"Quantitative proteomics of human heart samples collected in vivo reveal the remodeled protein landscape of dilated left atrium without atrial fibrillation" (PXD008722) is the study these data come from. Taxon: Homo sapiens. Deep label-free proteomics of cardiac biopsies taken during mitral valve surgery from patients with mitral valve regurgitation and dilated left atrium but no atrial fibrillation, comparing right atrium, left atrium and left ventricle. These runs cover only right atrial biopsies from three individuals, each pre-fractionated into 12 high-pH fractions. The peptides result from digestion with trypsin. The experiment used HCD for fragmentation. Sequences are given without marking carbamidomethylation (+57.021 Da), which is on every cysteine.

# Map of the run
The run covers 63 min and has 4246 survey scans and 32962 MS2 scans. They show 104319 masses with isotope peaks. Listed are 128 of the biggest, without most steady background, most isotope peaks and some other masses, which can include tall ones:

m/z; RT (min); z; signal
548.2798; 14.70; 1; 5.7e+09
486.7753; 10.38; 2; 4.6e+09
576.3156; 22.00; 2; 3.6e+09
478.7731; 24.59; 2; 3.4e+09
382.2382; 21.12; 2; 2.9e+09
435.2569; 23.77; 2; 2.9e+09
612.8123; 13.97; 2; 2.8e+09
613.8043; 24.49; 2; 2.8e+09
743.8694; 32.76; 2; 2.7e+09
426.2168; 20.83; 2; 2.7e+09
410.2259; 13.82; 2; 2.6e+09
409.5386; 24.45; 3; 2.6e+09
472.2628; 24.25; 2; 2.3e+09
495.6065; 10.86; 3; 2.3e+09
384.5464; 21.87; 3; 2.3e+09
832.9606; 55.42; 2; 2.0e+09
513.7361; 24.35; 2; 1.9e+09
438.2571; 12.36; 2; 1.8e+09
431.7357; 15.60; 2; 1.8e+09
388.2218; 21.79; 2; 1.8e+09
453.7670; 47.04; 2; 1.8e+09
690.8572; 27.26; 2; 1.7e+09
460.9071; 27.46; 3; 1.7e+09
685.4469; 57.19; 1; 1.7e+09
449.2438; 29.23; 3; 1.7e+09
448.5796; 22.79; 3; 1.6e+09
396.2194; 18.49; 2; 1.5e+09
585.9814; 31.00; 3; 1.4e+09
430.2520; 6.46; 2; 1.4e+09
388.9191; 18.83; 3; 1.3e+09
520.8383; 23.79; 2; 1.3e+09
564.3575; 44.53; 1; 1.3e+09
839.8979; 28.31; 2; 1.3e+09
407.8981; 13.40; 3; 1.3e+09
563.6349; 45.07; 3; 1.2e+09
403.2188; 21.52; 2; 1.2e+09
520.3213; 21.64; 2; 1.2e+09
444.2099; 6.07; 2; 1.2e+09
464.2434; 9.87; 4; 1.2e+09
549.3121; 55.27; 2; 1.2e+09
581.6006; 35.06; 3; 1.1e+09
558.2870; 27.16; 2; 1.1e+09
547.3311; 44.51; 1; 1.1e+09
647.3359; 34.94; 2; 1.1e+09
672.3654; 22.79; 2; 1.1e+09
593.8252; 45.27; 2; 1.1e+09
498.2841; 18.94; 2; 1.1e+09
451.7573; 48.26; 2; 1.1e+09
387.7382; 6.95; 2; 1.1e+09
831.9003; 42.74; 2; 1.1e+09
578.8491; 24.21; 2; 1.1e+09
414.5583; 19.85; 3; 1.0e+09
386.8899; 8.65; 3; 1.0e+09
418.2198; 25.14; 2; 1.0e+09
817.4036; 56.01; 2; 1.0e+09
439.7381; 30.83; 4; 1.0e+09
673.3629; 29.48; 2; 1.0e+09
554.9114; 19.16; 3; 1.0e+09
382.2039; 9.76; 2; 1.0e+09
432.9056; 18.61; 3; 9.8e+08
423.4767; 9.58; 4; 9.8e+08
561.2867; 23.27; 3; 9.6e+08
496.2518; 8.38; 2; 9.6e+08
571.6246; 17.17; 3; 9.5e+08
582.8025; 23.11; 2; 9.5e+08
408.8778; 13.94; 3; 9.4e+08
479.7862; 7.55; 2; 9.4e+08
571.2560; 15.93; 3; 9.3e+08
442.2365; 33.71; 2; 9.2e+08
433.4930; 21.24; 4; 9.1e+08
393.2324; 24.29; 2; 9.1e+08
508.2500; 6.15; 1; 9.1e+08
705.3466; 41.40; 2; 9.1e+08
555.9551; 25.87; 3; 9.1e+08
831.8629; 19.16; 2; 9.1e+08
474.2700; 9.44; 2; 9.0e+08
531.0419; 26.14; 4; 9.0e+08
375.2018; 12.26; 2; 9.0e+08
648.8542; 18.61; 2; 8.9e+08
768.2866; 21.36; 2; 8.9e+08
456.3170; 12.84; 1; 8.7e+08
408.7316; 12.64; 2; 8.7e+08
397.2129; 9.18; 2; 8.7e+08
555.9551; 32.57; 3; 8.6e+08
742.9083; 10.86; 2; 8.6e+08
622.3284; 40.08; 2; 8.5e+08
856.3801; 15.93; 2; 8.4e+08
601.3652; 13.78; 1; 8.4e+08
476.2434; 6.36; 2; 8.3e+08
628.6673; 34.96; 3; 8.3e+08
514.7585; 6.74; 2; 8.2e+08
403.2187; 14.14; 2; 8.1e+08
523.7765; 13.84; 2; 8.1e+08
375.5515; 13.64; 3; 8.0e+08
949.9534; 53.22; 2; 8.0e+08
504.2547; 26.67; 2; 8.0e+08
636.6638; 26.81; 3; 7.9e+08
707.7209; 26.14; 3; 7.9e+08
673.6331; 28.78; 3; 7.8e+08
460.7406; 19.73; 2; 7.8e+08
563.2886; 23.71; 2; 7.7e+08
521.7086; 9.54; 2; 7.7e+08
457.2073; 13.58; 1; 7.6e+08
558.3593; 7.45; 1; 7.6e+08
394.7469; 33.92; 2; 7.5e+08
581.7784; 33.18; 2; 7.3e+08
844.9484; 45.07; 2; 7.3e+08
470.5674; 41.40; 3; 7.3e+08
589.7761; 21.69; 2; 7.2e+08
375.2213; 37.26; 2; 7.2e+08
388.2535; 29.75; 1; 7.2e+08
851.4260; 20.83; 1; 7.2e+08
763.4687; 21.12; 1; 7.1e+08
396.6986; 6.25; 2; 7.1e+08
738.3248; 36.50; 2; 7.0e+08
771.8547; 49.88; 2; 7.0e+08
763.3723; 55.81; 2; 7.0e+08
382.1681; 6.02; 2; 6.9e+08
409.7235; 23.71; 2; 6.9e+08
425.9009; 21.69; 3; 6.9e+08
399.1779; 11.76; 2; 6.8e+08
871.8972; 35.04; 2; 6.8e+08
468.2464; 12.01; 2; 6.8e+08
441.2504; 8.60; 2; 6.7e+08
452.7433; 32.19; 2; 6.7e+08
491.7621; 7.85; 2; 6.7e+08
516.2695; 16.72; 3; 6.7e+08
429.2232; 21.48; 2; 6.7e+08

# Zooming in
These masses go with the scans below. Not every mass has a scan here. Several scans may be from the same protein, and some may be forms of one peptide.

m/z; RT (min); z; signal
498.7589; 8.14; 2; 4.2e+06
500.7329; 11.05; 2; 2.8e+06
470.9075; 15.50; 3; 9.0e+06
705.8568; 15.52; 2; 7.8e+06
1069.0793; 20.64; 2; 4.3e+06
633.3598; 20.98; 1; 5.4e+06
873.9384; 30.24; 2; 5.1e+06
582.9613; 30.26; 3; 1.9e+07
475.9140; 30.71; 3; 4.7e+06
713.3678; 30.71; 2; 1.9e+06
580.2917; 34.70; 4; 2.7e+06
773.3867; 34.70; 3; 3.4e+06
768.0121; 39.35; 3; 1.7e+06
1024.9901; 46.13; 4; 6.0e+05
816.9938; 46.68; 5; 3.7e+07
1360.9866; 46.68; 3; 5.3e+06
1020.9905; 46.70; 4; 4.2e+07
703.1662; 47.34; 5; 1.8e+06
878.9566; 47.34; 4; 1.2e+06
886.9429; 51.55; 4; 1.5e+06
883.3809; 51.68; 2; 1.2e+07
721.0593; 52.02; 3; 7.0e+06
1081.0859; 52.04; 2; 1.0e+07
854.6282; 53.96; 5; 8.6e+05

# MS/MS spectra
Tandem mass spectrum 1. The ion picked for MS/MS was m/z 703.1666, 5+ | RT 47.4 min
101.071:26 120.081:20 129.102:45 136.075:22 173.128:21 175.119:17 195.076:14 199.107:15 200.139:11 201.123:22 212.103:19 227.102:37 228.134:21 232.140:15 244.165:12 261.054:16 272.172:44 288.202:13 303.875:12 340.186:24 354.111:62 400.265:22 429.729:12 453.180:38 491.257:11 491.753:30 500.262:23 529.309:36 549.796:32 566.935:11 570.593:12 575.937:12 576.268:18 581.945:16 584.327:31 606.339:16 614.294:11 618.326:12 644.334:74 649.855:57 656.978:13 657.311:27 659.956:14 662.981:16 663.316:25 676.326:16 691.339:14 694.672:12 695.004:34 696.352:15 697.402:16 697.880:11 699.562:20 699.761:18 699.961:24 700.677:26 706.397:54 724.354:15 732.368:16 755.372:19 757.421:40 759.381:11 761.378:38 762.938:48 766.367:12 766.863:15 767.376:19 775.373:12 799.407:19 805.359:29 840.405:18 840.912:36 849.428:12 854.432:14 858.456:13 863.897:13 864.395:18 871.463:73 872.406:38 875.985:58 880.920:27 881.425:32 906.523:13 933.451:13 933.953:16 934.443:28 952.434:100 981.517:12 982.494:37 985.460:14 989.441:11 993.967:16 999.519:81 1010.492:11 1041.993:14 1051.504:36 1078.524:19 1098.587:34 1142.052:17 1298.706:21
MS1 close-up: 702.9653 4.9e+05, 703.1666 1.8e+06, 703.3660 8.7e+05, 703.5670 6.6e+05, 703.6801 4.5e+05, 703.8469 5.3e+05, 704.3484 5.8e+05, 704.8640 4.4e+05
Peptide candidates:
#1 QM[+15.9949]FRPGKEETKNSPNPELLSLVQNLDEKPR at M+1 0.65
#2 QMFRP[+15.9949]GKEETKNSPNPELLSLVQNLDEKPR at M+1 0.30
Positional isomers that this scan does not fully resolve.
From: Synaptopodin 2-like protein (SYNPO2L, Q9H987)
Annotated peaks, taking the likeliest candidate: 999.519 = y8 | 644.334 = y5 | 871.463 = y7 | 875.985 = y15^2+ | 649.855 = y11^2+ | 706.397 = y12^2+ | 762.938 = y13^2+ | 272.172 = y2 | 757.421 = y6 | 872.406 = b15-17^2+ | 982.494 = y8-17 | 227.102 = PE internal | 529.309 = y4 | 1098.587 = y9 | 549.796 = y9^2+ | 881.425 = b15^2+ M+1 | 584.327 = y15^3+ | 491.753 = y8-17^2+ | 880.920 = b15^2+ | 101.071 = a1 | 700.677 = b18^3+ | 663.316 = b17^3+ M+1 | 340.186 = PEL internal | 699.961 = precursor-17^5+ M+2 | 500.262 = y8^2+ | 201.123 = LS internal | 400.265 = y3 | 173.128 = LS-28 internal | 228.134 = VQ internal | 1298.706 = y11 | 120.081 = imm. F | 699.562 = precursor-17^5+ | 767.376 = b20^3+ | 212.103 = b2-64 | 699.761 = precursor-17^5+ M+1 | 1142.052 = b20-17^2+ | 175.119 = y1 | 993.967 = b17^2+ | 662.981 = b17^3+ | 676.326 = b5 | 606.339 = y10^2+ | 766.863 = b13-17^2+ | 199.107 = PE-28 internal | 985.460 = b17-17^2+ | 1041.993 = b18-17^2+ | 854.432 = y7-17 | 766.367 = b13-18^2+ | 775.373 = b13^2+ | 981.517 = y8-18 | 200.139 = VQ-28 internal | 697.880 = y12-17^2+ | 491.257 = y8-18^2+

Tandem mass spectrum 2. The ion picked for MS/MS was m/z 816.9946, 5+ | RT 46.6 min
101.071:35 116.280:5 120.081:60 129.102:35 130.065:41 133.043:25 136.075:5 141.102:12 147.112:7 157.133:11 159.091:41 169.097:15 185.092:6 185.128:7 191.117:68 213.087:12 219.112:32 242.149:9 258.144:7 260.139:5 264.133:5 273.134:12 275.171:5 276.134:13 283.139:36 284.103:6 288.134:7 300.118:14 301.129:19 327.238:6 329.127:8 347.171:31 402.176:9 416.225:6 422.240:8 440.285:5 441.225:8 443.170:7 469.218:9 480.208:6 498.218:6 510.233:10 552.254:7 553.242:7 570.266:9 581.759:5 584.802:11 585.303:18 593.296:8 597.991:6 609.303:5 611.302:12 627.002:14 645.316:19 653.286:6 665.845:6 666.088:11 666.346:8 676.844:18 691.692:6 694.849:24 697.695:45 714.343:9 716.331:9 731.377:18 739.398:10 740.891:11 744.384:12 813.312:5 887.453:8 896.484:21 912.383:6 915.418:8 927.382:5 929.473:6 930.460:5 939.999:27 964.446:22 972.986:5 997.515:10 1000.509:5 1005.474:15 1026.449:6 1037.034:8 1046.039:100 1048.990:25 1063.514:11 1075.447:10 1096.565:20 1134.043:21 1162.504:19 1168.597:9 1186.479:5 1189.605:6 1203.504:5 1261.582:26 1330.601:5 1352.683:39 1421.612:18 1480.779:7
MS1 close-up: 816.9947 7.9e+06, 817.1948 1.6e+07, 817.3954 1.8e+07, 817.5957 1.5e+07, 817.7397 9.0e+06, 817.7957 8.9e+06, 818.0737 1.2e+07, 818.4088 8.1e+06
Peptide candidates:
#1 AFQYVETHGEVCPANWTPDSPTIKPSPAASKEYFQK 0.99
From: Thioredoxin-dependent peroxide reductase, mitochondrial (PRDX3, P30048)
Annotated peaks: 1046.039 = y19^2+ | 191.117 = a2 | 120.081 = imm. F | 697.695 = y19^3+ | 159.091 = imm. W | 1352.683 = y12 | 283.139 = PAN internal | 101.071 = imm. Q | 129.102 = y1-18 | 219.112 = b2 | 347.171 = b3 | 939.999 = y17^2+ | 1261.582 = b11 | 133.043 = imm. C(cam) | 896.484 = y16^2+ | 1096.565 = y20^2+ | 301.129 = NW internal | 1162.504 = b10 | 731.377 = y20^3+ | 676.844 = y12^2+ | 585.303 = y4 | 1421.612 = b12 | 169.097 = PA internal | 300.118 = PDS internal | 627.002 = y17^3+ | 276.134 = FQ internal | 273.134 = NW-28 internal | 611.302 = PDSPTI internal | 213.087 = PD internal | 141.102 = PA-28 internal | 584.802 = y10^2+ | 740.891 = y13^2+ | 510.233 = b4 | 997.515 = y18^2+ | 402.176 = NWT internal | 714.343 = y5 | 570.266 = PANWT internal | 469.218 = PANW internal | 1168.597 = y10 | 329.127 = CPA internal | 887.453 = y24^3+ | 1037.034 = y19-18^2+ | 422.240 = y3 | 147.112 = y1 | 258.144 = y2-17 | 443.170 = CPAN internal | 1480.779 = y13 | 288.134 = WT internal | 1189.605 = y21^2+ | 597.991 = y16^3+ | 498.218 = PDSPT internal | 929.473 = y7 | 185.092 = SP internal | 136.075 = imm. Y | 275.171 = y2 | 440.285 = PTIK internal | 1000.509 = y8 | 581.759 = b10^2+ | 260.139 = WT-28 internal | 609.303 = b5
Likely also present: ALGISPFHEHAEVVFTANDSGPR/3 at m/z 817.74, with 185.128 = b2 | 242.149 = b3 | 416.225 = y4 | 716.331 = y7 | 964.446 = y9 | 1063.514 = y10

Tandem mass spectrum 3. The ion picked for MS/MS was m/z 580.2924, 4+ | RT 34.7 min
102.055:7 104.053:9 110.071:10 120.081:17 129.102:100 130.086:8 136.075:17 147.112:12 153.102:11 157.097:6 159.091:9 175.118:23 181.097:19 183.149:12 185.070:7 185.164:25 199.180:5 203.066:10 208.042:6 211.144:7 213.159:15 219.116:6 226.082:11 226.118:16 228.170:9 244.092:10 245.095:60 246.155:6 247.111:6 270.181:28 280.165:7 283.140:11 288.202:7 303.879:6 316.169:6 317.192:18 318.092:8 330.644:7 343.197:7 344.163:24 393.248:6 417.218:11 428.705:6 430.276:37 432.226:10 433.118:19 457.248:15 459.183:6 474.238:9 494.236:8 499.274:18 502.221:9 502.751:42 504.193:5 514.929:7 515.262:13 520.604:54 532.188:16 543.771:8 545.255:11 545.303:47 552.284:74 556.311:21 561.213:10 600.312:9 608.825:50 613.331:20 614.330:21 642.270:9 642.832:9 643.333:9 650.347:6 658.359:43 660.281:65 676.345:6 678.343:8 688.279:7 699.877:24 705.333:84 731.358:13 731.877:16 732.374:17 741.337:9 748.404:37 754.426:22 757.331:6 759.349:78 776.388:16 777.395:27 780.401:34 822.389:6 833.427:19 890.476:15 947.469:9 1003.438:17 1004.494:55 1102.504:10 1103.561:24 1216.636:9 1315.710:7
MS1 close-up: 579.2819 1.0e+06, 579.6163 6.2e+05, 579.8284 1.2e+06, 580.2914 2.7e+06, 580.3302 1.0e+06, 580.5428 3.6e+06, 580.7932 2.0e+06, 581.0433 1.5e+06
Peptide candidates:
#1 VKDSDDVPM[+15.9949]VLVGNKCDLAAR 0.99
From: GTPase HRas (HRAS, P01112)
Annotated peaks: 129.102 = VG-28 internal | 705.333 = y6 | 759.349 = b7 | 552.284 = y10^2+ | 660.281 = b6 | 245.095 = PM[+15.9949] internal | 1004.494 = y9 | 520.604 = y14^3+ | 608.825 = y11^2+ | 545.303 = y5 | 658.359 = y12^2+ | 502.751 = y9^2+ | 430.276 = y4 | 748.404 = y14-64^2+ | 780.401 = y14^2+ | 270.181 = LVG internal | 185.164 = VL-28 internal | 1103.561 = y10 | 344.163 = y6-18^2+ | 699.877 = y13-64^2+ | 175.118 = y1 | 556.311 = PM[+15.9949]VLV internal | 433.118 = DSDD internal | 833.427 = y7 | 317.192 = y3 | 732.374 = y13^2+ M+1 | 1003.438 = b9 | 731.877 = y13^2+ | 213.159 = VL internal | 457.248 = PM[+15.9949]VL internal | 731.358 = a7 | 417.218 = y7^2+ | 545.255 = b5 | 203.066 = DS internal | 1102.504 = b10 | 642.270 = b6-18 | 1216.636 = y11 | 947.469 = y8 | 502.221 = b9^2+ | 741.337 = b7-18 | 600.312 = y11-17^2+ | 228.170 = b2 | 474.238 = y8^2+ | 104.053 = imm. M | 494.236 = y9-17^2+ | 543.771 = y10-17^2+ | 318.092 = DSD internal | 330.644 = b6^2+ | 211.144 = b2-17 | 343.197 = b3 | 1315.710 = y12 | 219.116 = M[+15.9949]V-28 internal | 428.705 = b8^2+ | 246.155 = y2 | 247.111 = M[+15.9949]V internal | 157.097 = VG internal

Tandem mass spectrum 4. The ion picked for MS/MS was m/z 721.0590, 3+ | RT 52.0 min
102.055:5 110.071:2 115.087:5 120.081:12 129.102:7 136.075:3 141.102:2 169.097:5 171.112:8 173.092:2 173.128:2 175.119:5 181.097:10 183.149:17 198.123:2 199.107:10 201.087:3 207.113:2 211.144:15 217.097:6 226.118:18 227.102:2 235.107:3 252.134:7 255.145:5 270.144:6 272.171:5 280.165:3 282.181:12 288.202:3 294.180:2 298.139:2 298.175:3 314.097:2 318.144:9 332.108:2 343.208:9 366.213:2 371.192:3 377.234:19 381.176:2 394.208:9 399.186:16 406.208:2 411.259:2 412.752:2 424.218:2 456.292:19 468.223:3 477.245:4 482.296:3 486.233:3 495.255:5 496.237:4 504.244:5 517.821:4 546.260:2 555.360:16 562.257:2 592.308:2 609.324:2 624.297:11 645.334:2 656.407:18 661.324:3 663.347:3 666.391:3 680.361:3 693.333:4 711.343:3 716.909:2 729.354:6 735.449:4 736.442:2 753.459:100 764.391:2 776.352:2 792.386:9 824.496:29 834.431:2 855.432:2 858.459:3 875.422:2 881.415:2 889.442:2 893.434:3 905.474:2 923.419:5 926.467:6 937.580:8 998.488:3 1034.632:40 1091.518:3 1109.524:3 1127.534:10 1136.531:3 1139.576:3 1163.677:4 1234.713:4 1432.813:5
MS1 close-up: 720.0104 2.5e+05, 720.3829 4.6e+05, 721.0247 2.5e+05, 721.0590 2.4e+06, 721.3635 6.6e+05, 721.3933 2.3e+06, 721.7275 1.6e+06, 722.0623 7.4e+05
Peptide candidates:
#1 FSTPAPQPTAEPLAPTVLAPR 0.99
From: Synaptopodin 2-like protein (SYNPO2L, Q9H987)
Annotated peaks: 753.459 = y7 | 1034.632 = y10 | 824.496 = y8 | 377.234 = y7^2+ | 456.292 = y4 | 226.118 = PQ internal | 656.407 = y6 | 183.149 = PL-28 internal | 555.360 = y5 | 399.186 = PTAE internal | 211.144 = PL internal | 120.081 = imm. F | 282.181 = PLA internal | 624.297 = PQPTAE internal | 199.107 = TP internal | 1127.534 = b11 | 181.097 = TP-18 internal | 394.208 = PAPQ internal | 343.208 = y3 | 318.144 = b3-18 | 937.580 = y9 | 171.112 = TP-28 internal | 252.134 = TPA-18 internal | 217.097 = b2-18 | 729.354 = b7 | 270.144 = TPA internal | 272.171 = y2 | 102.055 = imm. E | 255.145 = y2-17 | 1432.813 = y14 | 175.119 = y1 | 495.255 = PQPTA internal | 169.097 = PA internal | 504.244 = b5 | 517.821 = y10^2+ | 735.449 = y7-18 | 496.237 = PTAEP internal | 1163.677 = y11 | 1234.713 = y12 | 280.165 = PTV-18 internal | 201.087 = AE internal | 1109.524 = b11-18 | 486.233 = b5-18 | 711.343 = b7-18 | 482.296 = PTVLA internal | 298.175 = PTV internal | 998.488 = b10 | 235.107 = b2 | 198.123 = PQ-28 internal | 412.752 = y8^2+ | 716.909 = y14^2+ | 141.102 = PA-28 internal | 207.113 = a2 | 424.218 = PQPT internal | 227.102 = EP internal | 411.259 = PTVL internal | 609.324 = PTAEPL internal | 592.308 = PAPQPT internal | 298.139 = AEP internal | 173.092 = TA internal

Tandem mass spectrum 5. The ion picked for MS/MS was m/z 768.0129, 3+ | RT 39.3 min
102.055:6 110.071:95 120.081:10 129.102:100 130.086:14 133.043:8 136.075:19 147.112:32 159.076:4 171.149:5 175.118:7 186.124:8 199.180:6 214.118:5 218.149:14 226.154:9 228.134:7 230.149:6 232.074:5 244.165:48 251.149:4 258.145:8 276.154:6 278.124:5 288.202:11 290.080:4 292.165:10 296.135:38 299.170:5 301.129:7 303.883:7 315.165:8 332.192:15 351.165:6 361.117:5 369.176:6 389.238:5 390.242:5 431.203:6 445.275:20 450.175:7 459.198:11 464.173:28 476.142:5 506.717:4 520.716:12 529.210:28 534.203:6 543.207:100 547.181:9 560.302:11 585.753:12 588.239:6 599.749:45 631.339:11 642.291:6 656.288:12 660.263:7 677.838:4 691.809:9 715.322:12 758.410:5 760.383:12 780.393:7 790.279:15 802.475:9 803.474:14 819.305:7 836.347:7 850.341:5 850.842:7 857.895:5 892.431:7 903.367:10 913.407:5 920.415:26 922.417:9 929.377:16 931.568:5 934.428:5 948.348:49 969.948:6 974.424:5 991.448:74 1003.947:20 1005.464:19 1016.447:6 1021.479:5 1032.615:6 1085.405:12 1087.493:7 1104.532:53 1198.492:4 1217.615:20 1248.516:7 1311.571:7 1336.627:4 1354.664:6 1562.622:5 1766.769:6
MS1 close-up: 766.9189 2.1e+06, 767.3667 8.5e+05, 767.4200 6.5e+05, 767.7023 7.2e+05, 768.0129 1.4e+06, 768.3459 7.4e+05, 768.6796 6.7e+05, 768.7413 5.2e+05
Peptide candidates:
#1 TGHYECAEHLIACEADLNAK 0.99
From: Ankyrin repeat domain-containing protein 1 (ANKRD1, Q15327)
Annotated peaks: 129.102 = y1-18 | 543.207 = b9^2+ | 110.071 = imm. H | 991.448 = y9 | 1104.532 = y10 | 948.348 = b8 | 599.749 = b10^2+ | 296.135 = b3 | 147.112 = y1 | 920.415 = y8 | 1003.947 = y17^2+ | 1217.615 = y11 | 445.275 = y4 | 136.075 = imm. Y | 929.377 = b16^2+ | 332.192 = y3 | 218.149 = y2 | 130.086 = y1-17 | 715.322 = y18^3+ | 1085.405 = b9 | 760.383 = y7 | 656.288 = b11^2+ | 631.339 = y6 | 459.198 = b4 | 560.302 = y5 | 922.417 = y16^2+ | 691.809 = b12^2+ | 315.165 = y3-17 | 133.043 = imm. C(cam) | 301.129 = HY internal | 836.347 = b14^2+ | 819.305 = b7 | 1311.571 = b11 | 228.134 = LN internal | 588.239 = b5 | 534.203 = b9-18^2+ | 431.203 = a4 | 102.055 = imm. E | 1354.664 = y12 | 232.074 = CA internal | 361.117 = ECA internal | 299.170 = LNA internal | 857.895 = y15^2+ | 476.142 = CEAD internal | 278.124 = b3-18 | 913.407 = y16-18^2+ | 974.424 = y9-17 | 1198.492 = b10 | 677.838 = y12^2+ | 159.076 = b2 | 251.149 = HL internal | 290.080 = EC internal

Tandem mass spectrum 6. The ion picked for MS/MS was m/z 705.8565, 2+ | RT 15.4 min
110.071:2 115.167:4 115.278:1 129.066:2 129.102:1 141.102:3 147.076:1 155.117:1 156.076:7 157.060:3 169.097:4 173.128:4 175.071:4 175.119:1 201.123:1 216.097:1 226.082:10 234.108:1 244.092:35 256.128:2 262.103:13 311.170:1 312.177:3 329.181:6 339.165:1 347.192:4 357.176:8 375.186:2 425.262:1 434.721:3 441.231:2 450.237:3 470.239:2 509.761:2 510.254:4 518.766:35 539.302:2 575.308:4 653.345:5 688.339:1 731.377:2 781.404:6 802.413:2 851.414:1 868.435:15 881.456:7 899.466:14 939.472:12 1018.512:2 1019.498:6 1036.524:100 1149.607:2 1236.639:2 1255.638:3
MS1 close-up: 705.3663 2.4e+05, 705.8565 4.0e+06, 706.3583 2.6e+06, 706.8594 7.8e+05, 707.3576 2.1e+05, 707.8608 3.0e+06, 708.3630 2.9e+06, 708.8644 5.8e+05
Peptide candidates:
#1 SSSLPASQNNLRH 0.99
From: ADP-ribosylation factor-like protein 2-binding protein (ARL2BP, Q9Y2Y0)
Annotated peaks: 1036.524 = y9 | 518.766 = y9^2+ | 244.092 = b3-18 | 868.435 = y7 | 262.103 = b3 | 939.472 = y8 | 357.176 = b4-18 | 156.076 = y1 | 1019.498 = y9-17 | 781.404 = y6 | 653.345 = y5 | 575.308 = y10^2+ | 175.071 = b2 | 510.254 = y9-17^2+ | 169.097 = PA internal | 173.128 = SL-28 internal | 347.192 = a4 | 434.721 = y7^2+ | 312.177 = y2 | 1255.638 = b12 | 157.060 = b2-18 | 141.102 = PA-28 internal | 509.761 = y9-18^2+ | 1018.512 = y9-18 | 110.071 = imm. H | 470.239 = y8^2+ | 1236.639 = y11 | 1149.607 = y10 | 256.128 = PAS internal | 539.302 = y4 | 375.186 = b4 | 216.097 = SQ internal | 851.414 = y7-17 | 425.262 = y3 | 201.123 = SL internal | 147.076 = a2 | 234.108 = a3

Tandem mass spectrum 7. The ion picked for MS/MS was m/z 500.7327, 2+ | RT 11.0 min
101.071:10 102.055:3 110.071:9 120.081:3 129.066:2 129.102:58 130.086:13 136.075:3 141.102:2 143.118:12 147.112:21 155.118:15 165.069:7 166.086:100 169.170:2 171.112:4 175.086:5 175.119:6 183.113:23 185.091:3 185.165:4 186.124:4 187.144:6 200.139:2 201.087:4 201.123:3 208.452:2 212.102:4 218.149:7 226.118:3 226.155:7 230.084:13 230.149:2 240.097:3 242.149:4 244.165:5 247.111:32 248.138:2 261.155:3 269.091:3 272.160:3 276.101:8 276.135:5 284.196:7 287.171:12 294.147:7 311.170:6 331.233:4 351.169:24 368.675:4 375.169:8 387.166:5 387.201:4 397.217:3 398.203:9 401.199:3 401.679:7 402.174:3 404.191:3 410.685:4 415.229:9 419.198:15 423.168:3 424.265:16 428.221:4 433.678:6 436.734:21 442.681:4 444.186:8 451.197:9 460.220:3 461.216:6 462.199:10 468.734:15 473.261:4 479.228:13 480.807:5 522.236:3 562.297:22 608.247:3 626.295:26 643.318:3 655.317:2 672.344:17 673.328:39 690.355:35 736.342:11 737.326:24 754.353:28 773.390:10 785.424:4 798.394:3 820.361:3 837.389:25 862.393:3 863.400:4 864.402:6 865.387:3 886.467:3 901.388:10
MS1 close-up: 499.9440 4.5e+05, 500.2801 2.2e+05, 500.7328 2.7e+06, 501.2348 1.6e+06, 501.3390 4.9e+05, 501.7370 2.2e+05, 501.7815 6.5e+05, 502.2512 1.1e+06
Peptide candidates:
#1 VM[+15.9949]QFQGM[+15.9949]K 0.99
From: Legumain (LGMN, Q99538)
Annotated peaks: 129.102 = y1-18 | 690.355 = y6-64 | 247.111 = b2 | 754.353 = y6 | 626.295 = y5 | 837.389 = y7-64 | 737.326 = y6-17 | 351.169 = y3 | 183.113 = b2-64 | 562.297 = y5-64 | 147.112 = y1 | 468.734 = precursor-64^2+ | 419.198 = y7-64^2+ | 479.228 = y4 | 130.086 = y1-17 | 287.171 = y3-64 | 901.388 = y7 | 462.199 = y4-17 | 101.071 = imm. Q | 451.197 = y7^2+ | 415.229 = y4-64 | 375.169 = b3 | 294.147 = y2 | 461.216 = y4-18 | 311.170 = b3-64 | 276.135 = y2-18 | 442.681 = y7-17^2+ | 522.236 = b4 | 120.081 = imm. F | 423.168 = M[+15.9949]QF internal | 404.191 = QFQ internal | 643.318 = b6-64 | 230.149 = y2-64

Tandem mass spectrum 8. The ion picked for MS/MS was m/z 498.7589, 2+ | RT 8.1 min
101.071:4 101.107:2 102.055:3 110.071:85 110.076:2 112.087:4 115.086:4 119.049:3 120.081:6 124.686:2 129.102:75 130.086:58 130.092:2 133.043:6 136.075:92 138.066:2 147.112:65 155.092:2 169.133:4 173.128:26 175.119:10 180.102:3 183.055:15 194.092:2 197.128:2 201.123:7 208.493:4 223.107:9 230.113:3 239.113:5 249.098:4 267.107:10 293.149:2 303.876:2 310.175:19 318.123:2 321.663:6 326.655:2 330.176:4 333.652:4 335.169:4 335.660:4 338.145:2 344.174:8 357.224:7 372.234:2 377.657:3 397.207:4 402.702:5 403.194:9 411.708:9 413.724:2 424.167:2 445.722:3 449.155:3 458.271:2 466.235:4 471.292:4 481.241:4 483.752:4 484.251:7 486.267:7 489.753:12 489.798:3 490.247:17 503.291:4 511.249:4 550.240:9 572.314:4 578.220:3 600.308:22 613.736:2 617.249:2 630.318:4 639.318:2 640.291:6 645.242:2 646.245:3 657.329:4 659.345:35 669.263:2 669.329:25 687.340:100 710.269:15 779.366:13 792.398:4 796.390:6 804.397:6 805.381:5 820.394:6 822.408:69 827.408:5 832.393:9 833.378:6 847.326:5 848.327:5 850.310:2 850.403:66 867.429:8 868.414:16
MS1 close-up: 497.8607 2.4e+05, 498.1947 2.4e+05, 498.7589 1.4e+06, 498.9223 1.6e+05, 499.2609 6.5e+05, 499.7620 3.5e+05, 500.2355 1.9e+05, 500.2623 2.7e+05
Peptide candidates:
#1 SLRENSYK 0.99
From: Ankyrin repeat domain-containing protein 1 (ANKRD1, Q15327)
Annotated peaks: 687.340 = b6 | 136.075 = imm. Y | 129.102 = y1-18 | 822.408 = a7 | 850.403 = b7 | 147.112 = y1 | 130.086 = y1-17 | 659.345 = a6 | 173.128 = a2 | 669.329 = b6-18 | 600.308 = b5 | 310.175 = y2 | 490.247 = precursor-17^2+ | 779.366 = y6-17 | 489.753 = precursor-18^2+ | 832.393 = b7-18 | 344.174 = b6^2+ | 486.267 = b4 | 357.224 = b3 | 201.123 = b2 | 640.291 = y5 | 796.390 = y6 | 833.378 = b7-17 | 335.660 = b6-17^2+ | 397.207 = y3 | 572.314 = a5 | 335.169 = b6-18^2+ | 112.087 = imm. R-17 | 511.249 = y4 | 102.055 = imm. E | 458.271 = a4 | 101.107 = imm. K | 293.149 = y2-17

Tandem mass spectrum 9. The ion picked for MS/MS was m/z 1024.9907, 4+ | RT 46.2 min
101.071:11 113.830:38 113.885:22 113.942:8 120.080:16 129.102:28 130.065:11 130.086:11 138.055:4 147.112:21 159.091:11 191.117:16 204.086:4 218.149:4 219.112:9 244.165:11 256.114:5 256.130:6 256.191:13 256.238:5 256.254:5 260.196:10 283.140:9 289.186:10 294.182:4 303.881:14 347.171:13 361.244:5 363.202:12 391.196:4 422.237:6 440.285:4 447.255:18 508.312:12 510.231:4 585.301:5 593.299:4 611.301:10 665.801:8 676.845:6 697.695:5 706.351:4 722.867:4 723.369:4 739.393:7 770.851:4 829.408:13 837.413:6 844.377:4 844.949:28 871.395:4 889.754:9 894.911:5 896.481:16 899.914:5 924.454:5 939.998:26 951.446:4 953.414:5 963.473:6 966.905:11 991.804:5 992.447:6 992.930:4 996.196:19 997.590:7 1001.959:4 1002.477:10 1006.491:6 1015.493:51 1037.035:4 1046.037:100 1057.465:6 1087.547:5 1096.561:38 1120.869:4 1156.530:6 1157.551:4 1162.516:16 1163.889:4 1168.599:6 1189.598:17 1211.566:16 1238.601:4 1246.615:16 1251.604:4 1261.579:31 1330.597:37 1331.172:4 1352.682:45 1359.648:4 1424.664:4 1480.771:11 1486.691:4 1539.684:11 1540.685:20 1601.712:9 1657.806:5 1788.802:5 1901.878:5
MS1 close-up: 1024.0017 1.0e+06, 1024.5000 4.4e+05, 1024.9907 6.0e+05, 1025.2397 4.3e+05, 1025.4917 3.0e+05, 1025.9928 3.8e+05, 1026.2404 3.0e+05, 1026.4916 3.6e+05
Peptide candidates:
#1 AFQYVETHGEVCP[+15.9949]ANWTPDSPTIKPSPAASKEYFQK 0.30
#2 AFQYVETHGEVCPANW[+15.9949]TPDSPTIKPSPAASKEYFQK 0.05
Positional isomers that this scan does not fully resolve.
From: Thioredoxin-dependent peroxide reductase, mitochondrial (PRDX3, P30048), if the peptide is right
Annotated peaks, taking the likeliest candidate: 1046.037 = y19^2+ | 1352.682 = y12 | 1096.561 = y20^2+ | 1261.579 = b11 | 129.102 = y1-18 | 939.998 = y17^2+ | 147.112 = y1 | 1540.685 = b28-17^2+ | 1189.598 = y21^2+ | 120.080 = imm. F | 1246.615 = y22^2+ | 1162.516 = b10 | 191.117 = a2 | 896.481 = y16^2+ | 347.171 = b3 | 1480.771 = y13 | 159.091 = imm. W | 130.086 = y1-17 | 101.071 = imm. Q | 611.301 = PDSPTI internal | 219.112 = b2 | 256.130 = SPA internal | 422.237 = y3 | 1168.599 = y10 | 676.845 = y12^2+ | 1087.547 = y20-18^2+ | 585.301 = y4 | 697.695 = y19^3+ | 953.414 = b16^2+ | 391.196 = QYV internal | 1037.035 = y19-18^2+ | 1238.601 = y11-17 | 440.285 = PTIK internal | 510.231 = b4

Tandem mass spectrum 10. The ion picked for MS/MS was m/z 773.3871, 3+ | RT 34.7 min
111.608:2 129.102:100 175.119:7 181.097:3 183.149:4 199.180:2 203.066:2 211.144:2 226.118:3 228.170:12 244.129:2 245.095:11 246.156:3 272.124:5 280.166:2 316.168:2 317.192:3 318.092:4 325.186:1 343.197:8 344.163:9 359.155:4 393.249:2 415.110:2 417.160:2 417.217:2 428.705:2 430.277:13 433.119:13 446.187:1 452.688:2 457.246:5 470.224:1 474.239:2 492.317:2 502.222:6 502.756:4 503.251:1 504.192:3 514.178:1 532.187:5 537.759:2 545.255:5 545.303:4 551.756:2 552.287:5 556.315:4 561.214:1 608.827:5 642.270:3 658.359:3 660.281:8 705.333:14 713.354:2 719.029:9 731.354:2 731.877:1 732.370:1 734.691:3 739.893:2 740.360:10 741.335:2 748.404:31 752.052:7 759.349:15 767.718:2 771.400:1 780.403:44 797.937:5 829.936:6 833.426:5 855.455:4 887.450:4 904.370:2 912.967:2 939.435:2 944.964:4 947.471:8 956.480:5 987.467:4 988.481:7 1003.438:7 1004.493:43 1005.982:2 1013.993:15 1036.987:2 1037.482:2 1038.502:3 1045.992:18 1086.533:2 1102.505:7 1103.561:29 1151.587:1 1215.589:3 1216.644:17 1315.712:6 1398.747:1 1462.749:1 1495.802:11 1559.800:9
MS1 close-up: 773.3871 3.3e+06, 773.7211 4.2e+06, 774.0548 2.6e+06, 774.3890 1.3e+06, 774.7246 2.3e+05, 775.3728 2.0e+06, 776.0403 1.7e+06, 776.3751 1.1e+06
Same neutral mass as scan 3, at another charge and at about the same time. Shared peaks include scan 3's y10, y10^2+, y11, y11^2+, y12, y12^2+, y13^2+ and y14^2+.
Peptide candidates:
#1 VKDSDDVPM[+15.9949]VLVGNKCDLAAR 0.99
From: GTPase HRas (HRAS, P01112)
Annotated peaks: 780.403 = y14^2+ | 1004.493 = y9 | 748.404 = y14-64^2+ | 1103.561 = y10 | 1045.992 = y19^2+ | 1216.644 = y11 | 1013.993 = y19-64^2+ | 759.349 = b7 | 705.333 = y6 | 433.119 = DSDD internal | 430.277 = y4 | 228.170 = b2 | 1495.802 = y14-64 | 245.095 = PM[+15.9949] internal | 740.360 = y20^3+ | 1559.800 = y14 | 344.163 = y6-18^2+ | 660.281 = b6 | 343.197 = b3 | 947.471 = y8 | 1003.438 = b9 | 988.481 = y18^2+ | 1102.505 = b10 | 752.052 = precursor-64^3+ | 175.119 = y1 | 502.222 = b9^2+ | 1315.712 = y12 | 829.936 = y15^2+ | 956.480 = y18-64^2+ | 797.937 = y15-64^2+ | 457.246 = PM[+15.9949]VL internal | 833.426 = y7 | 608.827 = y11^2+ | 545.255 = b5 | 552.287 = y10^2+ | 987.467 = y9-17 | 318.092 = DSD internal | 855.455 = y16-64^2+ | 556.315 = PM[+15.9949]VLV internal | 887.450 = y16^2+ | 545.303 = y5 | 944.964 = y17^2+ | 1038.502 = b10-64 | 1215.589 = b11 | 317.192 = y3 | 658.359 = y12^2+ | 642.270 = b6-18 | 246.156 = y2 | 1037.482 = y19-17^2+ | 211.144 = b2-17 | 731.354 = a7 | 939.435 = b9-64 | 741.335 = b7-18 | 912.967 = y17-64^2+ | 244.129 = KD internal | 551.756 = b10^2+ | 1086.533 = y10-17 | 474.239 = y8^2+ | 203.066 = DS internal | 417.217 = y7^2+ | 428.705 = b8^2+ | 417.160 = SDDV internal | 325.186 = b3-18 | 1151.587 = b11-64 | 771.400 = y14-18^2+ | 731.877 = y13^2+ | 1462.749 = y13 | 1398.747 = y13-64 | 446.187 = KDSD internal

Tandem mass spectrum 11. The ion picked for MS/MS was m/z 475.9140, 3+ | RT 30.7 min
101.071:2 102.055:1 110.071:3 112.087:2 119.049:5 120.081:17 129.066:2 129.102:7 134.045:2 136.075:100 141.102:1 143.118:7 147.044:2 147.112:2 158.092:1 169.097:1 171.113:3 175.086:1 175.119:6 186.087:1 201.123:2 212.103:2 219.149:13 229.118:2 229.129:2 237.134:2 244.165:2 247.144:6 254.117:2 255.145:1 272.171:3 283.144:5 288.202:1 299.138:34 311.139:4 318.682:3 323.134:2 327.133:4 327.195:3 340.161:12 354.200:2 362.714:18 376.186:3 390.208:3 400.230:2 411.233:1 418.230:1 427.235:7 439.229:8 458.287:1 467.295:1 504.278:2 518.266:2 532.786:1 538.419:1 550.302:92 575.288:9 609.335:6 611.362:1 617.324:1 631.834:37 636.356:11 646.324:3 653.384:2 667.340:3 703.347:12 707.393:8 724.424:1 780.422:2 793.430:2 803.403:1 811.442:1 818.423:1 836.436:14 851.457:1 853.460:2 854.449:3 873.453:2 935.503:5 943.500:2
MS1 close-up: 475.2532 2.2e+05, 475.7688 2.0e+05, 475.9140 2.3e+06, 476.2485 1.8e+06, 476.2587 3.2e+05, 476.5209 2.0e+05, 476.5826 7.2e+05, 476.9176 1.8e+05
Peptide candidates:
#1 YYFVEAPRQPR 0.99
From: Proline-rich basic protein 1 (PROB1, E7EW31)
Annotated peaks: 136.075 = imm. Y | 550.302 = y9^2+ | 631.834 = y10^2+ | 299.138 = a2 | 362.714 = y6^2+ | 120.081 = imm. F | 836.436 = y7-17 | 219.149 = FV-28 internal | 636.356 = y5-17 | 707.393 = y6-17 | 427.235 = y7^2+ | 175.119 = y1 | 247.144 = FV internal | 283.144 = YF-28 internal | 935.503 = y8-17 | 327.133 = b2 | 311.139 = YF internal | 327.195 = y5^2+ | 272.171 = y2 | 318.682 = y5-17^2+ | 376.186 = FVE internal | 229.118 = VE internal | 201.123 = VE-28 internal | 853.460 = y7 | 354.200 = y6-17^2+ | 101.071 = imm. Q | 653.384 = y5 | 112.087 = imm. R-17 | 400.230 = y3 | 102.055 = imm. E | 141.102 = AP-28 internal | 724.424 = y6 | 418.230 = y7-18^2+ | 158.092 = y1-17 | 169.097 = AP internal | 255.145 = y2-17

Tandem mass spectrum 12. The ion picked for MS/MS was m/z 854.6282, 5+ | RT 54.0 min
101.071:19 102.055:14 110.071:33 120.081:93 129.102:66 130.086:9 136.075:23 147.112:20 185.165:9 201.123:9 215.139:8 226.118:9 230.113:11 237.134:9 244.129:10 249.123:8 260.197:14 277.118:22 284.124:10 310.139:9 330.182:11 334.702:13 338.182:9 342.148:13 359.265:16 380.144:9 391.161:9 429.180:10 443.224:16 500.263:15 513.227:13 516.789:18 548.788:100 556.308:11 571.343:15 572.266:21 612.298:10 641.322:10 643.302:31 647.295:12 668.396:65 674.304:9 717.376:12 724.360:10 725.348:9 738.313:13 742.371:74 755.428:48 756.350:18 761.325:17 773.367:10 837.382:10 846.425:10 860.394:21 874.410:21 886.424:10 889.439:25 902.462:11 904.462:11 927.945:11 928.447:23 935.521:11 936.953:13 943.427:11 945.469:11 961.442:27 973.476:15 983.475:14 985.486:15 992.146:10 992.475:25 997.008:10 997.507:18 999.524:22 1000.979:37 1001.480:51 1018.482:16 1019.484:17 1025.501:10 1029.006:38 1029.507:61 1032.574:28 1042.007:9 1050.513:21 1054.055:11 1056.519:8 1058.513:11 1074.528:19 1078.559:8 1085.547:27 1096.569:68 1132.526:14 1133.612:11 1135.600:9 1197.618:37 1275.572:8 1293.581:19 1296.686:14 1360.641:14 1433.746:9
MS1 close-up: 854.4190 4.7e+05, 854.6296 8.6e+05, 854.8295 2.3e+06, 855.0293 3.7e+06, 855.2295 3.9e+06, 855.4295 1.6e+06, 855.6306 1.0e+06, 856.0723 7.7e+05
Peptide candidates:
#1 ADKQEAVFENLDKPGETQVISYEMLHVTPPM[+15.9949]SPPDVLK 0.99
From: Sulfide:quinone oxidoreductase, mitochondrial (SQOR, Q9Y6N5)
Annotated peaks: 548.788 = y10^2+ | 120.081 = imm. F | 742.371 = b7 | 1096.569 = y10 | 129.102 = y1-18 | 668.396 = y6 | 1029.507 = y18^2+ M+1 | 1001.480 = b18^2+ M+1 | 755.428 = y7 | 1029.006 = y18^2+ | 1000.979 = b18^2+ | 1197.618 = y11 | 110.071 = imm. H | 643.302 = b6 | 1032.574 = y10-64 | 1085.547 = y19^2+ | 992.475 = b18-17^2+ | 889.439 = b8 | 136.075 = imm. Y | 928.447 = b17-18^2+ M+1 | 999.524 = y9 | 277.118 = FE internal | 572.266 = b5 | 1050.513 = b19^2+ | 147.112 = y1 | 101.071 = imm. Q | 997.507 = y18-64^2+ M+1 | 516.789 = y10-64^2+ | 1019.484 = b9 M+1 | 359.265 = y3 | 443.224 = b4 | 1018.482 = b9 | 985.486 = y17^2+ | 571.343 = y5 | 500.263 = y9^2+ | 1360.641 = b12 | 1296.686 = y12 | 102.055 = imm. E | 1132.526 = b10 | 260.197 = y2 | 342.148 = PPM[+15.9949] internal | 936.953 = b17^2+ | 513.227 = PGETQ internal | 334.702 = y6^2+ | 717.376 = y13^2+ | 1058.513 = b28^3+ | 935.521 = y9-64 | 1133.612 = y11-64 | 927.945 = b17-18^2+ | 230.113 = TQ internal | 902.462 = y8 | 997.008 = y18-64^2+ | 284.124 = PGE internal | 724.360 = b7-18 | 886.424 = b16^2+ | 612.298 = PGETQV internal | 244.129 = DK internal | 429.180 = PPM[+15.9949]S internal | 237.134 = HV internal | 391.161 = FEN internal | 201.123 = IS internal | 310.139 = PPD internal | 338.182 = HVT internal | 1042.007 = b19-17^2+ | 130.086 = y1-17 | 380.144 = SYE internal | 1433.746 = y13 | 725.348 = b7-17 | 249.123 = FE-28 internal | 1078.559 = y10-18

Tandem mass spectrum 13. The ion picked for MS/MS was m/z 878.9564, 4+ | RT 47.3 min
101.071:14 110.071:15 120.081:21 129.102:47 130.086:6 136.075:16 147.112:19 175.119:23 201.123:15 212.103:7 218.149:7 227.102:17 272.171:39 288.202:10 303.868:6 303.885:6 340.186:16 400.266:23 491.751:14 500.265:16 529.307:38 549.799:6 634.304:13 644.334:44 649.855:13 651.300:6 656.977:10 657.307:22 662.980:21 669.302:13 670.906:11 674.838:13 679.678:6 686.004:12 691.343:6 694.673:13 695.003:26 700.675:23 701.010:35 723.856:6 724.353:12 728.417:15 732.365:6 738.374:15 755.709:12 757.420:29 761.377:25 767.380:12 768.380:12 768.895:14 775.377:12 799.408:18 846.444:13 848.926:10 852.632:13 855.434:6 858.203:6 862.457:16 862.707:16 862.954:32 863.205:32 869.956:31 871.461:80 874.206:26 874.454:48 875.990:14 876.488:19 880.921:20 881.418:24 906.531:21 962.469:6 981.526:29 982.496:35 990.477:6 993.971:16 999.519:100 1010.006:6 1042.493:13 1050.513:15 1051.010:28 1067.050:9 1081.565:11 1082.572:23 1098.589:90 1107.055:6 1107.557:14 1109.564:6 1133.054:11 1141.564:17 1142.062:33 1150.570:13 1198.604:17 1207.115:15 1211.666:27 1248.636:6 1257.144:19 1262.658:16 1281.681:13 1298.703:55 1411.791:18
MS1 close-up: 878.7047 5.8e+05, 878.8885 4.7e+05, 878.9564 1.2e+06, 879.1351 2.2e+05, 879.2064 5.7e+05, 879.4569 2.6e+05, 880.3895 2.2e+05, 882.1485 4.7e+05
Peptide candidates:
#1 QM[+15.9949]FRPGKEETKNSPNPELLSLVQNLDEKPR at M+2 0.65
#2 QMFRP[+15.9949]GKEETKNSPNPELLSLVQNLDEKPR at M+2 0.35
Positional isomers that this scan does not fully resolve.
From: Synaptopodin 2-like protein (SYNPO2L, Q9H987)
Annotated peaks, taking the likeliest candidate: 999.519 = y8 | 1098.589 = y9 | 871.461 = y7 | 1298.703 = y11 | 874.454 = precursor-17^4+ M+1 | 644.334 = y5 | 272.171 = y2 | 529.307 = y4 | 982.496 = y8-17 | 701.010 = b18^3+ M+1 | 1142.062 = b20-17^2+ | 863.205 = precursor-64^4+ M+3 | 862.954 = precursor-64^4+ M+2 | 981.526 = y17^2+ | 757.420 = y6 | 1051.010 = b18^2+ M+1 | 1211.666 = y10 | 874.206 = precursor-17^4+ | 881.418 = b15^2+ M+1 | 1082.572 = y9-17 M+1 | 400.266 = y3 | 700.675 = b18^3+ | 175.119 = y1 | 662.980 = b17^3+ | 120.081 = imm. F | 880.921 = b15^2+ | 876.488 = y15^2+ M+1 | 1411.791 = y12 | 227.102 = PE internal | 1141.564 = b20-18^2+ | 1198.604 = b21-17^2+ | 862.457 = precursor-64^4+ | 340.186 = PEL internal | 862.707 = precursor-64^4+ M+1 | 993.971 = b17^2+ | 500.265 = y8^2+ | 1050.513 = b18^2+ | 201.123 = LS internal | 738.374 = b19^3+ | 1207.115 = b21^2+ | 1107.557 = b19^2+ M+1 | 101.071 = a1 | 491.751 = y8-17^2+ | 875.990 = y15^2+ | 1150.570 = b20^2+ | 674.838 = b11^2+ | 1281.681 = y11-17 | 649.855 = y11^2+ | 846.444 = y29^4+ | 767.380 = b20^3+ | 775.377 = b13^2+ | 1081.565 = y9-17 | 212.103 = b2-64 | 1107.055 = b19^2+ | 990.477 = b8 | 549.799 = y9^2+

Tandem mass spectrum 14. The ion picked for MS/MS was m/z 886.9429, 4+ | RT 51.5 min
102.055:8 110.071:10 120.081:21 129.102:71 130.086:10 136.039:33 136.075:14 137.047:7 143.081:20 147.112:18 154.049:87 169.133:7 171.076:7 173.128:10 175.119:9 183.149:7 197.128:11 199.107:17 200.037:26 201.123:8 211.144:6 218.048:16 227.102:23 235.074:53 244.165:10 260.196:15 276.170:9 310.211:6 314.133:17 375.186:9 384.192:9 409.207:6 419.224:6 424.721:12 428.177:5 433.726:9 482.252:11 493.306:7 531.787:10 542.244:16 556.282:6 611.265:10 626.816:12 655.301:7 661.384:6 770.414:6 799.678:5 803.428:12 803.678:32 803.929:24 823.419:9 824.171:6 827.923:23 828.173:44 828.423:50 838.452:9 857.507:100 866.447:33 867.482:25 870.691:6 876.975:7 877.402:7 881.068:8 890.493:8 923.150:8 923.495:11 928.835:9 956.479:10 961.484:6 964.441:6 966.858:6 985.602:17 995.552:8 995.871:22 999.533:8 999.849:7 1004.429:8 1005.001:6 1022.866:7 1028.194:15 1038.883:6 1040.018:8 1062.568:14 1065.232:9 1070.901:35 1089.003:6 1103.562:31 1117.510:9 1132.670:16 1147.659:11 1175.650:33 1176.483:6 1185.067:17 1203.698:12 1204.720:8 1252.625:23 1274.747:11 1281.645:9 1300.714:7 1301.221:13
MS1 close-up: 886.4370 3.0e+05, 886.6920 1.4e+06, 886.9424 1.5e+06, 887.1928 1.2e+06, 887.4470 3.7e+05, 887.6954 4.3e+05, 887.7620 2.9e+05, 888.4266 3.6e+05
Peptide candidates:
#1 RSHGLESVPVLPGSGEAGVSFDLPAQADTLHSANK at M+1 0.90
From: WASH complex subunit 2C (WASHC2C, Q9Y4E1) (or a close relative)
Annotated peaks: 129.102 = y1-18 | 828.423 = b17-18^2+ | 866.447 = b8 | 1175.650 = b11 | 1252.625 = y12 | 120.081 = imm. F | 147.112 = y1 | 1185.067 = y24^2+ | 1062.568 = b10 | 424.721 = b8-18^2+ | 626.816 = y12^2+ | 1147.659 = a11 | 482.252 = b9^2+ | 531.787 = b10^2+ | 110.071 = imm. H | 130.086 = y1-17 | 956.479 = y9 | 838.452 = a8 | 433.726 = b8^2+ | 384.192 = b7^2+ | 375.186 = b7-18^2+ | 102.055 = imm. E | 556.282 = y5 | 419.224 = y4 | 770.414 = y7 | 310.211 = PVL internal | 428.177 = PGSGE internal

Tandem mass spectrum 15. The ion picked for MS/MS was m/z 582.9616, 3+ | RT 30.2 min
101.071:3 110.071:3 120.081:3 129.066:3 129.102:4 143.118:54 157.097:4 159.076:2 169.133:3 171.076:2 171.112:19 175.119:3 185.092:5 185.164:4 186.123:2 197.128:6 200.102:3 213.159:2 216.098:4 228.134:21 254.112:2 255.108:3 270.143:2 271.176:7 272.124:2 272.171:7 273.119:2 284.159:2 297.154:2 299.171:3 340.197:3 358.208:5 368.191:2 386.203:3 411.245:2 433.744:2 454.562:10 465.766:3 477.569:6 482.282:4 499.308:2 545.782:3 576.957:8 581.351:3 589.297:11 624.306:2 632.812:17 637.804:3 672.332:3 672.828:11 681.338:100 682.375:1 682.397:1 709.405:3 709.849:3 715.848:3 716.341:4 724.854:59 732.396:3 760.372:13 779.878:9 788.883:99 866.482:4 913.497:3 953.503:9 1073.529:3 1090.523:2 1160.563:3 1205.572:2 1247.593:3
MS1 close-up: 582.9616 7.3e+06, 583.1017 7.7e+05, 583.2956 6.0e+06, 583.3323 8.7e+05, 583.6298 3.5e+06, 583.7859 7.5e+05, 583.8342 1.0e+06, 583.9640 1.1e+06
Peptide candidates:
#1 GLGASPSSCGFQVARPR 0.99
From: Synaptopodin 2-like protein (SYNPO2L, Q9H987)
Annotated peaks: 681.338 = y12^2+ | 788.883 = y15^2+ | 724.854 = y13^2+ | 143.118 = a2 | 228.134 = b3 | 171.112 = b2 | 632.812 = y11^2+ | 760.372 = y14^2+ | 672.828 = y12-17^2+ | 589.297 = y10^2+ | 779.878 = y15-18^2+ | 576.957 = precursor-18^3+ | 271.176 = a4 | 272.171 = y2 | 185.092 = SP internal | 358.208 = a5 | 216.098 = GAS internal | 716.341 = y13-17^2+ | 157.097 = SP-28 internal | 482.282 = y4-17 | 715.848 = y13-18^2+ | 545.782 = y9^2+ | 175.119 = y1 | 120.081 = imm. F | 465.766 = y8^2+ | 913.497 = y8-17 | 672.332 = y12-18^2+ | 386.203 = b5 | 299.171 = b4 | 129.066 = GA internal | 101.071 = imm. Q | 709.405 = y6-17 | 581.351 = y5-17 | 1247.593 = y11-17 | 1073.529 = y9-17 | 1160.563 = y10-17 | 254.112 = SPS-18 internal | 368.191 = b5-18 | 499.308 = y4 | 411.245 = y3-17 | 272.124 = SPS internal | 159.076 = AS internal

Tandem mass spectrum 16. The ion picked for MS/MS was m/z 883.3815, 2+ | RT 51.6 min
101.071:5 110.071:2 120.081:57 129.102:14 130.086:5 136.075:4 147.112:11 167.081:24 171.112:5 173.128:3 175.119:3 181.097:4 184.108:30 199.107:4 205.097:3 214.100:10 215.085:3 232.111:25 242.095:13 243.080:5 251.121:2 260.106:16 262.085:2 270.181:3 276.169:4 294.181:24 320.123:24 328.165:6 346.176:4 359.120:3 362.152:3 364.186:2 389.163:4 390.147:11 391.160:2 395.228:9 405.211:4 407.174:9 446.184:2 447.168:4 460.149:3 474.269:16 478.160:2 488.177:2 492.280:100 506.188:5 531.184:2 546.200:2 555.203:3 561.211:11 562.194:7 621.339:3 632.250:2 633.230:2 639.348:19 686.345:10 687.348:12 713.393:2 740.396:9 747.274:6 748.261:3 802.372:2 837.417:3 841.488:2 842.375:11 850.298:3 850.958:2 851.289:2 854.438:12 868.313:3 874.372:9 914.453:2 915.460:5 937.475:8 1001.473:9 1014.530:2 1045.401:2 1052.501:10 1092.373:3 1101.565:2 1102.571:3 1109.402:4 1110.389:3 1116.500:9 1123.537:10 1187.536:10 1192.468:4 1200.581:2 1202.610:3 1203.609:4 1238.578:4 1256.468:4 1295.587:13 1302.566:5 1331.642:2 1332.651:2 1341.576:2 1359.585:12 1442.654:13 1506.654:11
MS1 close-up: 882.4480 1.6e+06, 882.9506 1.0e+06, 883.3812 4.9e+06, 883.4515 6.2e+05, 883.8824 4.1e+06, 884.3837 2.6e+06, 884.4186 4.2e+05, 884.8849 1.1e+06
Peptide candidates:
#1 QMFGN[+0.9840]ADM[+15.9949]NTFPTFK 0.99
From: ATP synthase peripheral stalk subunit F6, mitochondrial (ATP5PF, P18859)
Annotated peaks: 492.280 = y4 | 120.081 = imm. F | 232.111 = a2 | 320.123 = FGN[+0.9840] internal | 294.181 = y2 | 639.348 = y5 | 474.269 = y4-18 | 260.106 = b2 | 129.102 = y1-18 | 1442.654 = y13-64 | 1295.587 = y12-64 | 242.095 = b2-18 | 1359.585 = y12 | 854.438 = y7 | 147.112 = y1 | 1506.654 = y13 | 390.147 = b3-17 | 561.211 = b5-18 | 1123.537 = y10-64 | 1187.536 = y10 | 1052.501 = y9-64 | 740.396 = y6 | 1116.500 = y9 | 395.228 = y3 | 874.372 = precursor-18^2+ | 407.174 = b3 | 1001.473 = y8 | 937.475 = y8-64 | 562.194 = b5-17 | 747.274 = b7-18 | 328.165 = TFP-18 internal | 130.086 = y1-17 | 171.112 = PT-28 internal | 1302.566 = y11 | 101.071 = a1 | 243.080 = b2-17 | 447.168 = b4-17 | 181.097 = PT-18 internal | 199.107 = PT internal | 1256.468 = b11-18 | 389.163 = b3-18 | 276.169 = y2-18 | 346.176 = TFP internal | 1109.402 = b10-18 | 205.097 = FG internal | 748.261 = b7-17 | 359.120 = GN[+0.9840]AD internal | 1110.389 = b10-17 | 621.339 = y5-18 | 837.417 = y7-17 | 391.160 = FGN[+0.9840]A internal | 262.085 = M[+15.9949]N internal | 632.250 = b6-18 | 478.160 = DM[+15.9949]NT internal | 633.230 = b6-17 | 1341.576 = y12-18 | 446.184 = b4-18

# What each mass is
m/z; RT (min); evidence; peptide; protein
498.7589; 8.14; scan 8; SLRENSYK; ANKRD1
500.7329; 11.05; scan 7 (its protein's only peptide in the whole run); VM[+15.9949]QFQGM[+15.9949]K; LGMN (rests on one peptide)
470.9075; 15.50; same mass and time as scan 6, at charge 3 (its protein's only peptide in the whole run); SSSLPASQNNLRH; ARL2BP (rests on one peptide)
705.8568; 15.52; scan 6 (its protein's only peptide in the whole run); SSSLPASQNNLRH; ARL2BP (rests on one peptide)
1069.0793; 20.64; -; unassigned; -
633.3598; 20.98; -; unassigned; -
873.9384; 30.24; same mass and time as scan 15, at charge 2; GLGASPSSCGFQVARPR; SYNPO2L
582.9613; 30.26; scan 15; GLGASPSSCGFQVARPR; SYNPO2L
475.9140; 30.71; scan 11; YYFVEAPRQPR; PROB1
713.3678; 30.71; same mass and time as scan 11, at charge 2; YYFVEAPRQPR; PROB1
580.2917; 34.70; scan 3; VKDSDDVPM[+15.9949]VLVGNKCDLAAR; HRAS
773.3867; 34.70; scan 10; VKDSDDVPM[+15.9949]VLVGNKCDLAAR; HRAS
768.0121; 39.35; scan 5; TGHYECAEHLIACEADLNAK; ANKRD1
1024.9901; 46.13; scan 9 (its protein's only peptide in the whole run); AFQYVETHGEVCP[+15.9949]ANWTPDSPTIKPSPAASKEYFQK (only a guess); PRDX3, if the peptide is right (rests on one peptide)
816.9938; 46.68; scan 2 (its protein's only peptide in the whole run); AFQYVETHGEVCPANWTPDSPTIKPSPAASKEYFQK; PRDX3 (rests on one peptide)
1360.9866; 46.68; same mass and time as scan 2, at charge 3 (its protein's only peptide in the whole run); AFQYVETHGEVCPANWTPDSPTIKPSPAASKEYFQK; PRDX3 (rests on one peptide)
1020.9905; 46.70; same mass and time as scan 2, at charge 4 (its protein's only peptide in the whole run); AFQYVETHGEVCPANWTPDSPTIKPSPAASKEYFQK; PRDX3 (rests on one peptide)
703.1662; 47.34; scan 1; QM[+15.9949]FRPGKEETKNSPNPELLSLVQNLDEKPR at M+1 (site uncertain); SYNPO2L
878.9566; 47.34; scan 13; QM[+15.9949]FRPGKEETKNSPNPELLSLVQNLDEKPR at M+2 (site uncertain); SYNPO2L
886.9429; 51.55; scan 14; RSHGLESVPVLPGSGEAGVSFDLPAQADTLHSANK at M+1; WASHC2C (or a close relative)
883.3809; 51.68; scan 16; QMFGN[+0.9840]ADM[+15.9949]NTFPTFK; ATP5PF
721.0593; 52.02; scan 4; FSTPAPQPTAEPLAPTVLAPR; SYNPO2L
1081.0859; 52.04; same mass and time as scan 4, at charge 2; FSTPAPQPTAEPLAPTVLAPR; SYNPO2L
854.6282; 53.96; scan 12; ADKQEAVFENLDKPGETQVISYEMLHVTPPM[+15.9949]SPPDVLK; SQOR

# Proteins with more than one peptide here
- Scans 1, 4, 13 and 15: 3 peptides of Synaptopodin 2-like protein (SYNPO2L, Q9H987). These scans cover residues 635-664, 890-910 and 941-957 of its 977 residues.
- Scans 5 and 8: 2 peptides of Ankyrin repeat domain-containing protein 1 (ANKRD1, Q15327). These scans cover residues 229-248 and 305-312 of its 319 residues.